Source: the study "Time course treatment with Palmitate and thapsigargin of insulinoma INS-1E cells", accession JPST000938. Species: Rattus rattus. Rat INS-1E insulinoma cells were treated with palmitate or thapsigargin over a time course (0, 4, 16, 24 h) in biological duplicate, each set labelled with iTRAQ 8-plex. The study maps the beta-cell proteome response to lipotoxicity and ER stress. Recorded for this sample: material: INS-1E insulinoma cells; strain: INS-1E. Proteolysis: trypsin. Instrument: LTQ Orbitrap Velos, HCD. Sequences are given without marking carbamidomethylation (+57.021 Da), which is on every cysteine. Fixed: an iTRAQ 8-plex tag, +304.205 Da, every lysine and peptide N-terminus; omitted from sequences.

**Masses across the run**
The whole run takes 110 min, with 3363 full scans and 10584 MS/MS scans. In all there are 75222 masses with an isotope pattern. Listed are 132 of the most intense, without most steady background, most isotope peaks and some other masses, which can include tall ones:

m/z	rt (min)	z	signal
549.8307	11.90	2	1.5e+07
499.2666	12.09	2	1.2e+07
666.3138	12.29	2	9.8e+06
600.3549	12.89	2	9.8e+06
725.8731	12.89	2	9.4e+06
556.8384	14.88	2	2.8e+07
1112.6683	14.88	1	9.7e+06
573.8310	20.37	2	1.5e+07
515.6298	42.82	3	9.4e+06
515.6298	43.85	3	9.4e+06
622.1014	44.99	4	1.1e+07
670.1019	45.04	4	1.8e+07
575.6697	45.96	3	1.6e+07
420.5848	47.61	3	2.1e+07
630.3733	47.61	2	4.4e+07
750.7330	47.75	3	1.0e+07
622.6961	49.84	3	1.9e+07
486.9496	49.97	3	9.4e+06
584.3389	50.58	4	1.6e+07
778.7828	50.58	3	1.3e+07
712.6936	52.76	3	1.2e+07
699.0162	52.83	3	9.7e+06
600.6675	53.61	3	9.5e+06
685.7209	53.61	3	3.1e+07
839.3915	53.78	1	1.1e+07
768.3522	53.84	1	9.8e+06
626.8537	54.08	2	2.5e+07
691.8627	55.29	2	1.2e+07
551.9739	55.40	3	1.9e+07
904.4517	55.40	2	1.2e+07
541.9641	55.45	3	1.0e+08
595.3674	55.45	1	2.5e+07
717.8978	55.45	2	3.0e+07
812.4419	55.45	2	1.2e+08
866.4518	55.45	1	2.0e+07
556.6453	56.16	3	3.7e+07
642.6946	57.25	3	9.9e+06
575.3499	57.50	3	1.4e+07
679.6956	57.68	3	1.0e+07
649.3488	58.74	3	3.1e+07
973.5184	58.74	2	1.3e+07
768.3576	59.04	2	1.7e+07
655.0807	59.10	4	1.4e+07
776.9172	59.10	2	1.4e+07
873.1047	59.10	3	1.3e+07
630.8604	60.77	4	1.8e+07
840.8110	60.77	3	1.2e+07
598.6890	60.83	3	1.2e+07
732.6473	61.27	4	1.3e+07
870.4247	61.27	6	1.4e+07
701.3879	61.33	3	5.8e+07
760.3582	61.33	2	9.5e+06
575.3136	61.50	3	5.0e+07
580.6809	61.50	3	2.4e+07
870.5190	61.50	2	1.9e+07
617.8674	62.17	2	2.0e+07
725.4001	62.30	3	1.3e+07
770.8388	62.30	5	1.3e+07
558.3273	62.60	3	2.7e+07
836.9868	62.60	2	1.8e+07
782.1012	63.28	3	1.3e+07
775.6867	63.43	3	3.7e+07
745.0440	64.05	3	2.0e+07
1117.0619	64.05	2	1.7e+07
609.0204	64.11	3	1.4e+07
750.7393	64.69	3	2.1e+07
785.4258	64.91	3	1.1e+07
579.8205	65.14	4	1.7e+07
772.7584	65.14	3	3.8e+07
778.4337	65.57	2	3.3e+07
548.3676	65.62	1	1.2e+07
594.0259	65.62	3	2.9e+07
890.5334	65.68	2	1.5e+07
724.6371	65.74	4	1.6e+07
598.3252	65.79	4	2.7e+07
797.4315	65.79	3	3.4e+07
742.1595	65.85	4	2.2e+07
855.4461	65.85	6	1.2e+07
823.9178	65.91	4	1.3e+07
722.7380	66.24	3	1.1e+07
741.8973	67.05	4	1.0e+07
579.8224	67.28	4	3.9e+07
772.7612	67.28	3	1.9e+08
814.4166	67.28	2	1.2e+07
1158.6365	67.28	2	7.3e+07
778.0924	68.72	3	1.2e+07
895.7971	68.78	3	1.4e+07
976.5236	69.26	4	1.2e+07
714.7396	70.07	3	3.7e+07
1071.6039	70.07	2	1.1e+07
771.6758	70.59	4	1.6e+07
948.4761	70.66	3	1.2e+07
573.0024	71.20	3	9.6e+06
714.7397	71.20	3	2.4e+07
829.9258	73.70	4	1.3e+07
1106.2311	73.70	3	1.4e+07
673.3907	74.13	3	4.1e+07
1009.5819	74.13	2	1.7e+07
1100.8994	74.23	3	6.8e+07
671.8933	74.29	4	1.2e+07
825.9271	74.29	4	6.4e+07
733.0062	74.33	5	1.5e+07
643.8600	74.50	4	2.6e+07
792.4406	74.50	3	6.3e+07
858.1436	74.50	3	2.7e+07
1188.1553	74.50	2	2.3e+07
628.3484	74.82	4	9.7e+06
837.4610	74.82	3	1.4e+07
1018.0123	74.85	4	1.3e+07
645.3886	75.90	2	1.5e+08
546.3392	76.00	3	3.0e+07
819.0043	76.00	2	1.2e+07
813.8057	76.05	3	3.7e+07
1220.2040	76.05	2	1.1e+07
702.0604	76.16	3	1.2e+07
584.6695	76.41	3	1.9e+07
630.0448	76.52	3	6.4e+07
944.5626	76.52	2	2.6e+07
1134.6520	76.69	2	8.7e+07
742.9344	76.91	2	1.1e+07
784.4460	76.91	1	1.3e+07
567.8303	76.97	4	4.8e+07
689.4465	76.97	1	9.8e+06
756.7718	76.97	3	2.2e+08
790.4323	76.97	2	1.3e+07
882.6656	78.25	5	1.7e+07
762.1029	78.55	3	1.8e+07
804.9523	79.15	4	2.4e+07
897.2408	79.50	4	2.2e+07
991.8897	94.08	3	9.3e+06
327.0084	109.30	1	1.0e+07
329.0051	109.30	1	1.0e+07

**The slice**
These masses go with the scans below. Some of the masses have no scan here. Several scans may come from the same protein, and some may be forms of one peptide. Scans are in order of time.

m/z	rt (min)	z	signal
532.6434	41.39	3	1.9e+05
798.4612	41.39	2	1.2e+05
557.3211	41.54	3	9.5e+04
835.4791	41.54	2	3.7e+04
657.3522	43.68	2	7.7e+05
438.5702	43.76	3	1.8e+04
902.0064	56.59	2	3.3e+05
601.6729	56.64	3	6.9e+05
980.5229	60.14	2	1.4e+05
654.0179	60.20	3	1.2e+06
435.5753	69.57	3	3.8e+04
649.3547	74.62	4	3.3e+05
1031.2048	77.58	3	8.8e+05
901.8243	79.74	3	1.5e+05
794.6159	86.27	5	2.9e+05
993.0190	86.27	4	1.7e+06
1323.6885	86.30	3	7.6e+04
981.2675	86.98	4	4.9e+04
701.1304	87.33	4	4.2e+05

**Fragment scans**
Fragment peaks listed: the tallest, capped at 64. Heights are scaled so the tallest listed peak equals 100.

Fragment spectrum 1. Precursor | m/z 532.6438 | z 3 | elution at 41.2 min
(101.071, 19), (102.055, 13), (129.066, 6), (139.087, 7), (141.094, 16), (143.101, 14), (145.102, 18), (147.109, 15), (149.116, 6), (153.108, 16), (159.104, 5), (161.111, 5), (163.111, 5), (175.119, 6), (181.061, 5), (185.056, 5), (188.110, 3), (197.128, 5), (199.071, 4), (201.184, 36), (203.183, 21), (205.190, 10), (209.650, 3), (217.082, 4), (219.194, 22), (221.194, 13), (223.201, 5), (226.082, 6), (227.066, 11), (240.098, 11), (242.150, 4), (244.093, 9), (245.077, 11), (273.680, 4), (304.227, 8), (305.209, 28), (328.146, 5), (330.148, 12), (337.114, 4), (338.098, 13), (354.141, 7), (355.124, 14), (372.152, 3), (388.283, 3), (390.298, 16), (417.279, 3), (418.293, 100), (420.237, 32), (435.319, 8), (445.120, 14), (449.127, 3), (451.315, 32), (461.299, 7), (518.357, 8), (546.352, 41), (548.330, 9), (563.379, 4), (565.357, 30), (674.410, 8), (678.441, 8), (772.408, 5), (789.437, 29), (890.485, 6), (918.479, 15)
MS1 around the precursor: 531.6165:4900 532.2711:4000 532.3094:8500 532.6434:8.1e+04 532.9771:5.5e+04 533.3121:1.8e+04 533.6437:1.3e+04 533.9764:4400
Proposed peptides:
#1 LQQDELNK: 0.99
Source protein: Cellular inhibitor of PP2A (Cip2a, D3ZF50, Rattus norvegicus)
Interpreted peaks:
| m/z | ion |
|---|---|
| 451.315 | y1 |
| 565.357 | y2 |
| 678.441 | y3 |
| 418.293 | b1 |
| 546.352 | b2 |
| 674.410 | b3 |
| 789.437 | b4 |
| 918.479 | b5 |
| 548.330 | y2-NH3 |
| 772.408 | b4-NH3 |
| 390.298 | a1 |
| 518.357 | a2 |
| 890.485 | a5 |
| 372.152 | internal QQD |
| 101.071 | imm(Q) |
| 102.055 | imm(E) |
| 305.209 | cleaved tag |

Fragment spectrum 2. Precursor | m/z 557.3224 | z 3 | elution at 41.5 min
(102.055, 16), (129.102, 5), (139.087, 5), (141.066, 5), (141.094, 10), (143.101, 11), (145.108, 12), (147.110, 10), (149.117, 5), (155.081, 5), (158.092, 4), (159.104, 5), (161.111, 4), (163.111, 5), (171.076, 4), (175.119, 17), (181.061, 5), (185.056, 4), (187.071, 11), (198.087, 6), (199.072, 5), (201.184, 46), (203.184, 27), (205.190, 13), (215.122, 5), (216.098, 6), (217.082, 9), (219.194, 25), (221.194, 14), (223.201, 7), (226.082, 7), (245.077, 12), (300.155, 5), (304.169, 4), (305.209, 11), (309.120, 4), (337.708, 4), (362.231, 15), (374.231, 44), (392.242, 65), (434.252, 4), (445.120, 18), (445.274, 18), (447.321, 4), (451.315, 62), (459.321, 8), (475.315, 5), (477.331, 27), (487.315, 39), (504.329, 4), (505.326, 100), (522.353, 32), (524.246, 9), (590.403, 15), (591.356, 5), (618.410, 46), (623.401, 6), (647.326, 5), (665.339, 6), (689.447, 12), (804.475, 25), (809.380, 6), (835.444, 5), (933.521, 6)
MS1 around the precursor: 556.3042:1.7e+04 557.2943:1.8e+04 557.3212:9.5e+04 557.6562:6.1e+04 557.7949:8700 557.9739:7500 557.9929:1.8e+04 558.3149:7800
Proposed peptides:
#1 SLIADENTAK: 0.98
Source protein: RNA uridylyltransferase (Tut4, A0A8I6GFX3, Rattus norvegicus)
Interpreted peaks:
| m/z | ion |
|---|---|
| 451.315 | y1 |
| 522.353 | y2 |
| 623.401 | y3 |
| 392.242 | b1 |
| 505.326 | b2 |
| 618.410 | b3 |
| 689.447 | b4 |
| 804.475 | b5 |
| 933.521 | b6 |
| 487.315 | b2-H2O |
| 477.331 | a2 |
| 187.071 | internal AD |
| 198.087 | internal NT-H2O |
| 216.098 | internal NT |
| 217.082 | internal DE-CO |
| 245.077 | internal DE |
| 300.155 | internal IAD |
| 102.055 | imm(E) |
| 305.209 | cleaved tag |

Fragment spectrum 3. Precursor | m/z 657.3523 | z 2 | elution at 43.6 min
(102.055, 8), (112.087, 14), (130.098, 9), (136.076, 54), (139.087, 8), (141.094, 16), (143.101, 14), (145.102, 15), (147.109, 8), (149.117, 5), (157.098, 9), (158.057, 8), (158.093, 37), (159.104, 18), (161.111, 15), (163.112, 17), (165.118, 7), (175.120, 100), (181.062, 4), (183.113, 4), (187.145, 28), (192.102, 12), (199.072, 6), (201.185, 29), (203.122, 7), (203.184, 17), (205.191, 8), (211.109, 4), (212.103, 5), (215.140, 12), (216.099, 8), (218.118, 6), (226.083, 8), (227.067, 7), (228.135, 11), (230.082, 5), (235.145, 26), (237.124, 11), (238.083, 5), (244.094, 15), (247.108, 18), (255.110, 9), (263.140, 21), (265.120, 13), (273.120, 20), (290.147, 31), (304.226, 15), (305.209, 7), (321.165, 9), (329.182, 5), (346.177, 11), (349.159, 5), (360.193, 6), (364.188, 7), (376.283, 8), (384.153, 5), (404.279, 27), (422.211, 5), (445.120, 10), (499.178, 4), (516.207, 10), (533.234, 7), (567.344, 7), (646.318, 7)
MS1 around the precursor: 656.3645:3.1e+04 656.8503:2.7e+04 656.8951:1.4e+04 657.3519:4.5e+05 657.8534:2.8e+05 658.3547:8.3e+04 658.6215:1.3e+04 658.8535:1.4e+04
Proposed peptides:
#1 VYTLNEDR: 0.99
Source protein: RCG23322, isoform CRA_a (Ppp4r3b, A6JQA6, Rattus norvegicus)
Interpreted peaks:
| m/z | ion |
|---|---|
| 175.120 | y1 |
| 290.147 | y2 |
| 533.234 | y4 |
| 646.318 | y5 |
| 404.279 | b1 |
| 567.344 | b2 |
| 158.093 | y1-NH3 |
| 273.120 | y2-NH3 |
| 516.207 | y4-NH3 |
| 376.283 | a1 |
| 329.182 | internal TLN |
| 102.055 | imm(E) |
| 112.087 | imm(R-NH3) |
| 136.076 | imm(Y) |
| 305.209 | cleaved tag |

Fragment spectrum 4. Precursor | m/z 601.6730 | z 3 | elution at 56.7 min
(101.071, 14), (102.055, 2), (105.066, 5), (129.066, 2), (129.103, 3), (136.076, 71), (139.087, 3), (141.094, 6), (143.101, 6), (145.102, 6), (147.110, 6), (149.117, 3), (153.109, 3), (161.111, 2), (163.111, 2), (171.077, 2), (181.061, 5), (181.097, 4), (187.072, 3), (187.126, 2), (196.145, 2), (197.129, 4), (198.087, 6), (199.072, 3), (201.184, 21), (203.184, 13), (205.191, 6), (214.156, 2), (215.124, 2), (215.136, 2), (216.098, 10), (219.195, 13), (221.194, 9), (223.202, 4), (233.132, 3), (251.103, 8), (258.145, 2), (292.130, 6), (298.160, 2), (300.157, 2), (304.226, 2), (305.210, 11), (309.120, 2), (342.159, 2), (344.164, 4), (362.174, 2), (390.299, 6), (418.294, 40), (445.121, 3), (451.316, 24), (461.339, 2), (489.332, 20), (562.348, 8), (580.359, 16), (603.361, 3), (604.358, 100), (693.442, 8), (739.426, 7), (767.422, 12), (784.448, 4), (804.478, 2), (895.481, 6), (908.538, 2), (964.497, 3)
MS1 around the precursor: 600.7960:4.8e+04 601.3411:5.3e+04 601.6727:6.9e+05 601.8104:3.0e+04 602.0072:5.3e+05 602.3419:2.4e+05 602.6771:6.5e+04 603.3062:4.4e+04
Proposed peptides:
#1 LADYQSQLEK: 0.99
Source protein: Utrophin (Utrn, G3V7L1, Rattus norvegicus)
Interpreted peaks:
| m/z | ion |
|---|---|
| 451.316 | y1 |
| 580.359 | y2 |
| 693.442 | y3 |
| 908.538 | y5 |
| 418.294 | b1 |
| 489.332 | b2 |
| 604.358 | b3 |
| 767.422 | b4 |
| 895.481 | b5 |
| 562.348 | y2-H2O |
| 804.478 | y4-NH3 |
| 964.497 | b6-H2O |
| 390.299 | a1 |
| 461.339 | a2 |
| 739.426 | a4 |
| 187.072 | internal AD |
| 198.087 | internal QS-H2O |
| 216.098 | internal QS |
| 292.130 | internal YQ |
| 101.071 | imm(Q) |
| 102.055 | imm(E) |
| 136.076 | imm(Y) |
| 305.210 | cleaved tag |

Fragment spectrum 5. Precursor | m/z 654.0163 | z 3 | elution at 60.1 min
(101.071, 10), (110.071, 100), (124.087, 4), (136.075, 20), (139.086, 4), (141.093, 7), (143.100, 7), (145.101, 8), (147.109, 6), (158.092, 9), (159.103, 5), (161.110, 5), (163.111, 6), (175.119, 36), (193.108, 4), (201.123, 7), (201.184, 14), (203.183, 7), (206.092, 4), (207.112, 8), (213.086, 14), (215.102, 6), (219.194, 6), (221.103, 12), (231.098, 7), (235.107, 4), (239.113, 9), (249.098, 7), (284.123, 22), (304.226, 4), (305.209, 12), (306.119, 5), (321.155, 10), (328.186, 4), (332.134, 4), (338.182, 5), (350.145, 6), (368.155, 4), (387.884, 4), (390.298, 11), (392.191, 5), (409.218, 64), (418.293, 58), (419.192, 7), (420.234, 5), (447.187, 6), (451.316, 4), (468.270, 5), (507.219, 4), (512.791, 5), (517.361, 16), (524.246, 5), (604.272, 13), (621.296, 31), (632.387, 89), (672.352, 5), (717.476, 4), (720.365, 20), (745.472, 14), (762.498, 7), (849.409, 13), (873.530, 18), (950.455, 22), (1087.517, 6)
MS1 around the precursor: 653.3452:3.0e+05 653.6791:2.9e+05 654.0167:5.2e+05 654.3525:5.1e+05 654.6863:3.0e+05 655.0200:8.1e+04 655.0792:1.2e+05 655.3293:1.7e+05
Proposed peptides:
#1 IVDLQHTEVPDAYR: 0.99
Source protein: Protein NATD1 (Natd1, A0ABK0M3T4, Rattus norvegicus)
Interpreted peaks:
| m/z | ion |
|---|---|
| 175.119 | y1 |
| 338.182 | y2 |
| 409.218 | y3 |
| 524.246 | y4 |
| 621.296 | y5 |
| 720.365 | y6 |
| 849.409 | y7 |
| 950.455 | y8 |
| 1087.517 | y9 |
| 418.293 | b1 |
| 517.361 | b2 |
| 632.387 | b3 |
| 745.472 | b4 |
| 873.530 | b5 |
| 158.092 | y1-NH3 |
| 321.155 | y2-NH3 |
| 392.191 | y3-NH3 |
| 507.219 | y4-NH3 |
| 604.272 | y5-NH3 |
| 390.298 | a1 |
| 717.476 | a4 |
| 207.112 | internal AY-CO |
| 213.086 | internal PD |
| 215.102 | internal VD |
| 221.103 | internal HT-H2O |
| 231.098 | internal TE |
| 235.107 | internal AY |
| 239.113 | internal HT |
| 284.123 | internal PDA |
| 328.186 | internal VDL |
| 350.145 | internal HTE-H2O |
| 368.155 | internal HTE |
| 447.187 | internal PDAY |
| 101.071 | imm(Q) |
| 110.071 | imm(H) |
| 136.075 | imm(Y) |
| 305.209 | cleaved tag |

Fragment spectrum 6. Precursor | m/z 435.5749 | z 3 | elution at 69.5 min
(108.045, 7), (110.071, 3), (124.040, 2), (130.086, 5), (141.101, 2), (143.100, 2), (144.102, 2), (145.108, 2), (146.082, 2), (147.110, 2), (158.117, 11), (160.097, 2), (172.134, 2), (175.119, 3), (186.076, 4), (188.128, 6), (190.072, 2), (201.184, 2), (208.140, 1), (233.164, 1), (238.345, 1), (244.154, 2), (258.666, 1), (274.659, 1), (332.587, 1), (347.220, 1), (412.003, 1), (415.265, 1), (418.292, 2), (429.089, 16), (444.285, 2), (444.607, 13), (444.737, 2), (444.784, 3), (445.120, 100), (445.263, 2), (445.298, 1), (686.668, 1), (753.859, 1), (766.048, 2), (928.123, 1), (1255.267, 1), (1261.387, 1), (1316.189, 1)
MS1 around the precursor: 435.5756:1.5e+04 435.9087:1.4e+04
Proposed peptides: no reliable match

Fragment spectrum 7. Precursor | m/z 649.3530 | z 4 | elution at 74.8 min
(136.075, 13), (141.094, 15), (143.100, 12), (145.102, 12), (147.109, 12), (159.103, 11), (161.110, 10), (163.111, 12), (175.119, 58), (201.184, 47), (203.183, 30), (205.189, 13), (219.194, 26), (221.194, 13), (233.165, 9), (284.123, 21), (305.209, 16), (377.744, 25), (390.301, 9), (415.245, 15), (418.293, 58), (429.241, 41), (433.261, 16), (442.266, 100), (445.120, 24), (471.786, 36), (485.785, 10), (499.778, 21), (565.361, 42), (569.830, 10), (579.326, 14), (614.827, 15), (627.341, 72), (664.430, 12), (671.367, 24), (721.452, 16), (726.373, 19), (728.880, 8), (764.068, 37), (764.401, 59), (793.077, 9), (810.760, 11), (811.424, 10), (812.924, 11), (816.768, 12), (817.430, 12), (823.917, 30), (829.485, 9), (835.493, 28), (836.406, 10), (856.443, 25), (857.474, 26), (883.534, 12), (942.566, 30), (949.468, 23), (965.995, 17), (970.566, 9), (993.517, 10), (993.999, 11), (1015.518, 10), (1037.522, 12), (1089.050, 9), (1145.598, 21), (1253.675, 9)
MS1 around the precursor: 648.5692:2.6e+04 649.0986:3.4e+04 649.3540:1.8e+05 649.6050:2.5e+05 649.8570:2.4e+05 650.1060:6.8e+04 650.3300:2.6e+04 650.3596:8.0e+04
Proposed peptides: no peptide assigned

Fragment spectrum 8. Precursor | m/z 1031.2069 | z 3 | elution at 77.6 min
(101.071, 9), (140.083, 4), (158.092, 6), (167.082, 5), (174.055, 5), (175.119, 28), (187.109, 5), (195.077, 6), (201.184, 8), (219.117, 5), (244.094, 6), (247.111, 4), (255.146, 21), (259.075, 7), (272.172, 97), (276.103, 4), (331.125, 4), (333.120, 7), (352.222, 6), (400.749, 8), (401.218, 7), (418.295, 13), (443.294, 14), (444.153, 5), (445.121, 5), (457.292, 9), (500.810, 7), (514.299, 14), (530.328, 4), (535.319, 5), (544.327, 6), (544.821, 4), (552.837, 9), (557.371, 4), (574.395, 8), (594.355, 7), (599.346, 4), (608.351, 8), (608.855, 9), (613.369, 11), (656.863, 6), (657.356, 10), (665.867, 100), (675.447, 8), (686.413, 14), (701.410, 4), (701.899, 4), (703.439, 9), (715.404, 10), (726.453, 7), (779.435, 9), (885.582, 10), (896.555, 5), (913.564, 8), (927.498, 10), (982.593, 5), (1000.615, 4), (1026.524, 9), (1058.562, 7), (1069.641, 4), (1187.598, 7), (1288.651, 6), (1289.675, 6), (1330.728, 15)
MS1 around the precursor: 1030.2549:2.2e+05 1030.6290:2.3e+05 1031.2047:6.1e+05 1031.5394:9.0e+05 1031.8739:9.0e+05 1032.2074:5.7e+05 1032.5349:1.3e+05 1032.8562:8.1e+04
Proposed peptides:
#1 LREPLSSQDVQM(+15.99)VTENW(+31.99)LVLEPR: 0.90
Source protein: Coiled-coil and C2 domain-containing protein 1B (Cc2d1b, Q5FVK6, Rattus norvegicus)
Interpreted peaks:
| m/z | ion |
|---|---|
| 175.119 | y1 |
| 272.172 | y2 |
| 401.218 | y3 |
| 514.299 | y4 |
| 613.369 | y5 |
| 726.453 | y6 |
| 1058.562 | y8 |
| 1187.598 | y9 |
| 1288.651 | y10 |
| 418.295 | b1 |
| 574.395 | b2 |
| 703.439 | b3 |
| 352.222 | b3^2 |
| 400.749 | b4^2 |
| 913.564 | b5 |
| 457.292 | b5^2 |
| 1000.615 | b6 |
| 500.810 | b6^2 |
| 544.327 | b7^2 |
| 608.351 | b8^2 |
| 1330.728 | b9 |
| 665.867 | b9^2 |
| 715.404 | b10^2 |
| 779.435 | b11^2 |
| 1289.675 | b19^2 |
| 158.092 | y1-NH3 |
| 255.146 | y2-NH3 |
| 927.498 | y7-NH3 |
| 557.371 | b2-NH3 |
| 686.413 | b3-NH3 |
| 896.555 | b5-NH3 |
| 982.593 | b6-H2O |
| 1069.641 | b7-H2O |
| 535.319 | b7-H2O^2 |
| 599.346 | b8-H2O^2 |
| 656.863 | b9-H2O^2 |
| 657.356 | b9-NH3^2 |
| 675.447 | a3 |
| 885.582 | a5 |
| 219.117 | internal M(+15.99)V-CO |
| 244.094 | internal QD |
| 247.111 | internal M(+15.99)V |
| 276.103 | internal QM(+15.99) |
| 331.125 | internal SQD |
| 333.120 | internal NW(+31.99) |
| 101.071 | imm(Q) |
| 544.821 | b7^2 isotope |
| 608.855 | b8^2 isotope |

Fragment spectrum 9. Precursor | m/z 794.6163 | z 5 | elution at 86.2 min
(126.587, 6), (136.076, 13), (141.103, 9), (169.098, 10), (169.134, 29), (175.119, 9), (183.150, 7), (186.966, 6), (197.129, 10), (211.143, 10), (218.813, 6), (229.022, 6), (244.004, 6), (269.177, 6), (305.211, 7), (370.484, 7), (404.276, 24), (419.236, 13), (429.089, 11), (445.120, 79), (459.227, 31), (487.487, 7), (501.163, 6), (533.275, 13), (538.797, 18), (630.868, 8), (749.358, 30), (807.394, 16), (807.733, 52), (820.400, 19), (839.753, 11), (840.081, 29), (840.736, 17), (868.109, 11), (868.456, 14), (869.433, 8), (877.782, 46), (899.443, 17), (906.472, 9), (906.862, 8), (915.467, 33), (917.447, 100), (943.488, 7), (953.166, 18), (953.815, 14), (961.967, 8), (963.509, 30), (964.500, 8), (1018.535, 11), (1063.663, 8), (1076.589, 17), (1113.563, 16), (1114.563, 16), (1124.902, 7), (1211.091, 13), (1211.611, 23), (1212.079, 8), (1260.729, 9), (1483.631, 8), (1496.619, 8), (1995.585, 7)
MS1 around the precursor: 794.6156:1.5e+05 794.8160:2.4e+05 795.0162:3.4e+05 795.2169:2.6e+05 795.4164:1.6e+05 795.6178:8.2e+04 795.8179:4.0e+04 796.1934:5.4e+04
Proposed peptides:
#1 VSQAASDLLAYCEAHVREDPLIIPVPASENPFR: 0.90
Source protein: Guanine nucleotide-binding protein subunit gamma (Gng4, A0A8I6AF64, Rattus norvegicus)
Interpreted peaks:
| m/z | ion |
|---|---|
| 175.119 | y1 |
| 419.236 | y3 |
| 533.275 | y4 |
| 749.358 | y6 |
| 820.400 | y7 |
| 917.447 | y8 |
| 459.227 | y8^2 |
| 1113.563 | y10 |
| 404.276 | b1 |
| 963.509 | b7 |
| 1076.589 | b8 |
| 1260.729 | b10 |
| 807.394 | b19^3 |
| 839.753 | b20^3 |
| 899.443 | y8-H2O |
| 136.076 | imm(Y) |
| 305.211 | cleaved tag |
| 840.081 | b20^3 isotope |
| 964.500 | b7 isotope |
| 1114.563 | y10 isotope |

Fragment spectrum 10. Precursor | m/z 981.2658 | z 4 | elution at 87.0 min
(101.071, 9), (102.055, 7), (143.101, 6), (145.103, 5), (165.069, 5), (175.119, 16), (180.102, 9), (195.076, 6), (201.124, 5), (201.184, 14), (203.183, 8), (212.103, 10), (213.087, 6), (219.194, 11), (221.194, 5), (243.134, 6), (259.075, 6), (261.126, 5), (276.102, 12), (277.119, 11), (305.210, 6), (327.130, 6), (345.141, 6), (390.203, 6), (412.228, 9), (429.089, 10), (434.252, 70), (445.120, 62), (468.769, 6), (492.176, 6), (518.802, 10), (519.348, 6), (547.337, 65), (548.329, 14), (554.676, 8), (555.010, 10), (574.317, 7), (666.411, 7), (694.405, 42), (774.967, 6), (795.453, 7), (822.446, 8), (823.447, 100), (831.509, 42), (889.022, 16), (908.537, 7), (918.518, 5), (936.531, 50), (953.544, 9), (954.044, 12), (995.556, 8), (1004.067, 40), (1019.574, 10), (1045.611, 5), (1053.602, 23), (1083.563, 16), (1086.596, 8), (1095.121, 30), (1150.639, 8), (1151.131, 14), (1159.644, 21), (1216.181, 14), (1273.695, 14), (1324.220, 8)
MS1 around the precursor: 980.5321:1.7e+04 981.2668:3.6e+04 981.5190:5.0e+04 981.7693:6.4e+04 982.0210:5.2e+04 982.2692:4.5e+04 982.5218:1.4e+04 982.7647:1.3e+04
Proposed peptides:
#1 EIFELM(+15.99)QTDLEM(+15.99)VTEDLAQKVNRPYLR: 0.99
Source protein: Ankyrin repeat and IBR domain-containing protein 1 (Ankib1, D4A731, Rattus norvegicus)
Interpreted peaks:
| m/z | ion |
|---|---|
| 175.119 | y1 |
| 774.967 | y10^2 |
| 831.509 | y11^2 |
| 554.676 | y11^3 |
| 889.022 | y12^2 |
| 953.544 | y13^2 |
| 1004.067 | y14^2 |
| 1053.602 | y15^2 |
| 434.252 | b1 |
| 547.337 | b2 |
| 694.405 | b3 |
| 823.447 | b4 |
| 936.531 | b5 |
| 1083.563 | b6 |
| 995.556 | y14-NH3^2 |
| 918.518 | b5-H2O |
| 1019.574 | b6-CH4SO |
| 519.348 | a2 |
| 666.411 | a3 |
| 795.453 | a4 |
| 908.537 | a5 |
| 201.124 | internal VT |
| 243.134 | internal EL |
| 261.126 | internal LM(+15.99) |
| 276.102 | internal M(+15.99)Q |
| 277.119 | internal FE |
| 327.130 | internal QTD-H2O |
| 345.141 | internal QTD |
| 390.203 | internal IFE |
| 492.176 | internal M(+15.99)QTD |
| 101.071 | imm(Q) |
| 102.055 | imm(E) |
| 305.210 | cleaved tag |
| 555.010 | y11^3 isotope |
| 954.044 | y13^2 isotope |

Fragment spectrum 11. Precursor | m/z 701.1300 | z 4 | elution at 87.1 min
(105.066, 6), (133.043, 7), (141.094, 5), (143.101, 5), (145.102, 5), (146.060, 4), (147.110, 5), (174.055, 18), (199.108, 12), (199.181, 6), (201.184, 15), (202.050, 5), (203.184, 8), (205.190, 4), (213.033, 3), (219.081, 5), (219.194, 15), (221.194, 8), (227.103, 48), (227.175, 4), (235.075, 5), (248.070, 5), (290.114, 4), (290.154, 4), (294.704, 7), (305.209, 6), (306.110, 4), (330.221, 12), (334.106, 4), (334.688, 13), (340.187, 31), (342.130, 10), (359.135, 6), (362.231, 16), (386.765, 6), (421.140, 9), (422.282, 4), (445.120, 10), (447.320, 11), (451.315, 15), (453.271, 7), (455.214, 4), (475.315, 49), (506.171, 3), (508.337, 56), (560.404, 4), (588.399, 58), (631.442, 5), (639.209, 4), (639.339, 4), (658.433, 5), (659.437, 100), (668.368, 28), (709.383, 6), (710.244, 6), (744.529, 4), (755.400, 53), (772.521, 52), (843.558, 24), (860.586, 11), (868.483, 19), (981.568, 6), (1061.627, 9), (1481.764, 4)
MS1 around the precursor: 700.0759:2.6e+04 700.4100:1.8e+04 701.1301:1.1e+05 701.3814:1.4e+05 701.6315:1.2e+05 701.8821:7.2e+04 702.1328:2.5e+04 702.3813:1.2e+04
Proposed peptides:
#1 GILAIAW(+31.99)SM(+15.99)ADPELLLSCGK: 0.80
#2 GILAIAW(+31.99)SMADP(+15.99)ELLLSCGK: 0.10
The site of the modification is ambiguous.
Source protein: Protein transport protein Sec31A (Sec31a, Q9Z2Q1, Rattus norvegicus)
Interpreted peaks (best match):
| m/z | ion |
|---|---|
| 451.315 | y1 |
| 508.337 | y2 |
| 668.368 | y3 |
| 334.688 | y3^2 |
| 755.400 | y4 |
| 868.483 | y5 |
| 981.568 | y6 |
| 362.231 | b1 |
| 475.315 | b2 |
| 588.399 | b3 |
| 659.437 | b4 |
| 772.521 | b5 |
| 843.558 | b6 |
| 1061.627 | b7 |
| 1481.764 | b11 |
| 709.383 | y10-H2O^2 |
| 447.320 | a2 |
| 560.404 | a3 |
| 631.442 | a4 |
| 744.529 | a5 |
| 199.108 | internal PE-CO |
| 199.181 | internal IL-CO |
| 219.081 | internal M(+15.99)A |
| 227.103 | internal PE |
| 227.175 | internal IL |
| 235.075 | internal SM(+15.99) |
| 248.070 | internal SC |
| 290.114 | internal AW(+31.99) |
| 306.110 | internal W(+31.99)S |
| 334.106 | internal M(+15.99)AD |
| 340.187 | internal PEL |
| 342.130 | internal DPE |
| 421.140 | internal SM(+15.99)AD |
| 453.271 | internal PELL |
| 455.214 | internal DPEL |
| 133.043 | imm(C(cam)) |
| 305.209 | cleaved tag |

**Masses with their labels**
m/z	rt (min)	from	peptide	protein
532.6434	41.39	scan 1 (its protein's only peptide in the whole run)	LQQDELNK	Cip2a (rests on one peptide)
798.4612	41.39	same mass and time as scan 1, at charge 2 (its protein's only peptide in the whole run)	LQQDELNK	Cip2a (rests on one peptide)
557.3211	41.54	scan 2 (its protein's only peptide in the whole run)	SLIADENTAK	Tut4 (rests on one peptide)
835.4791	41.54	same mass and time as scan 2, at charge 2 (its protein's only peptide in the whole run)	SLIADENTAK	Tut4 (rests on one peptide)
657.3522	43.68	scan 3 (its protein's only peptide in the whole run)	VYTLNEDR	Ppp4r3b (rests on one peptide)
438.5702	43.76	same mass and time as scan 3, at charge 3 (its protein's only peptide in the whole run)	VYTLNEDR	Ppp4r3b (rests on one peptide)
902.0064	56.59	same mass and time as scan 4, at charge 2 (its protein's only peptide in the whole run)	LADYQSQLEK	Utrn (rests on one peptide)
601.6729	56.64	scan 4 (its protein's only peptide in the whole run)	LADYQSQLEK	Utrn (rests on one peptide)
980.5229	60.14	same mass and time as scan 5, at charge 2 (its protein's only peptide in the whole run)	IVDLQHTEVPDAYR	Natd1 (rests on one peptide)
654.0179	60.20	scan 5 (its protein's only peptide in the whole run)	IVDLQHTEVPDAYR	Natd1 (rests on one peptide)
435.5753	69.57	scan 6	not assigned	-
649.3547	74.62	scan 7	not assigned	-
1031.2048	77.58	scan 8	LREPLSSQDVQM(+15.99)VTENW(+31.99)LVLEPR	Cc2d1b
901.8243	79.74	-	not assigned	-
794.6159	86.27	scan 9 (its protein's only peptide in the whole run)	VSQAASDLLAYCEAHVREDPLIIPVPASENPFR	Gng4 (rests on one peptide)
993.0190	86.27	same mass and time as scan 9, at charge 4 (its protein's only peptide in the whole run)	VSQAASDLLAYCEAHVREDPLIIPVPASENPFR	Gng4 (rests on one peptide)
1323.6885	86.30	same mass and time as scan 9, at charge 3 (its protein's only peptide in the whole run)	VSQAASDLLAYCEAHVREDPLIIPVPASENPFR	Gng4 (rests on one peptide)
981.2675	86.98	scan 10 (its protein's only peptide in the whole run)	EIFELM(+15.99)QTDLEM(+15.99)VTEDLAQKVNRPYLR	Ankib1 (rests on one peptide)
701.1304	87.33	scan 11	GILAIAW(+31.99)SM(+15.99)ADPELLLSCGK (site uncertain)	Sec31a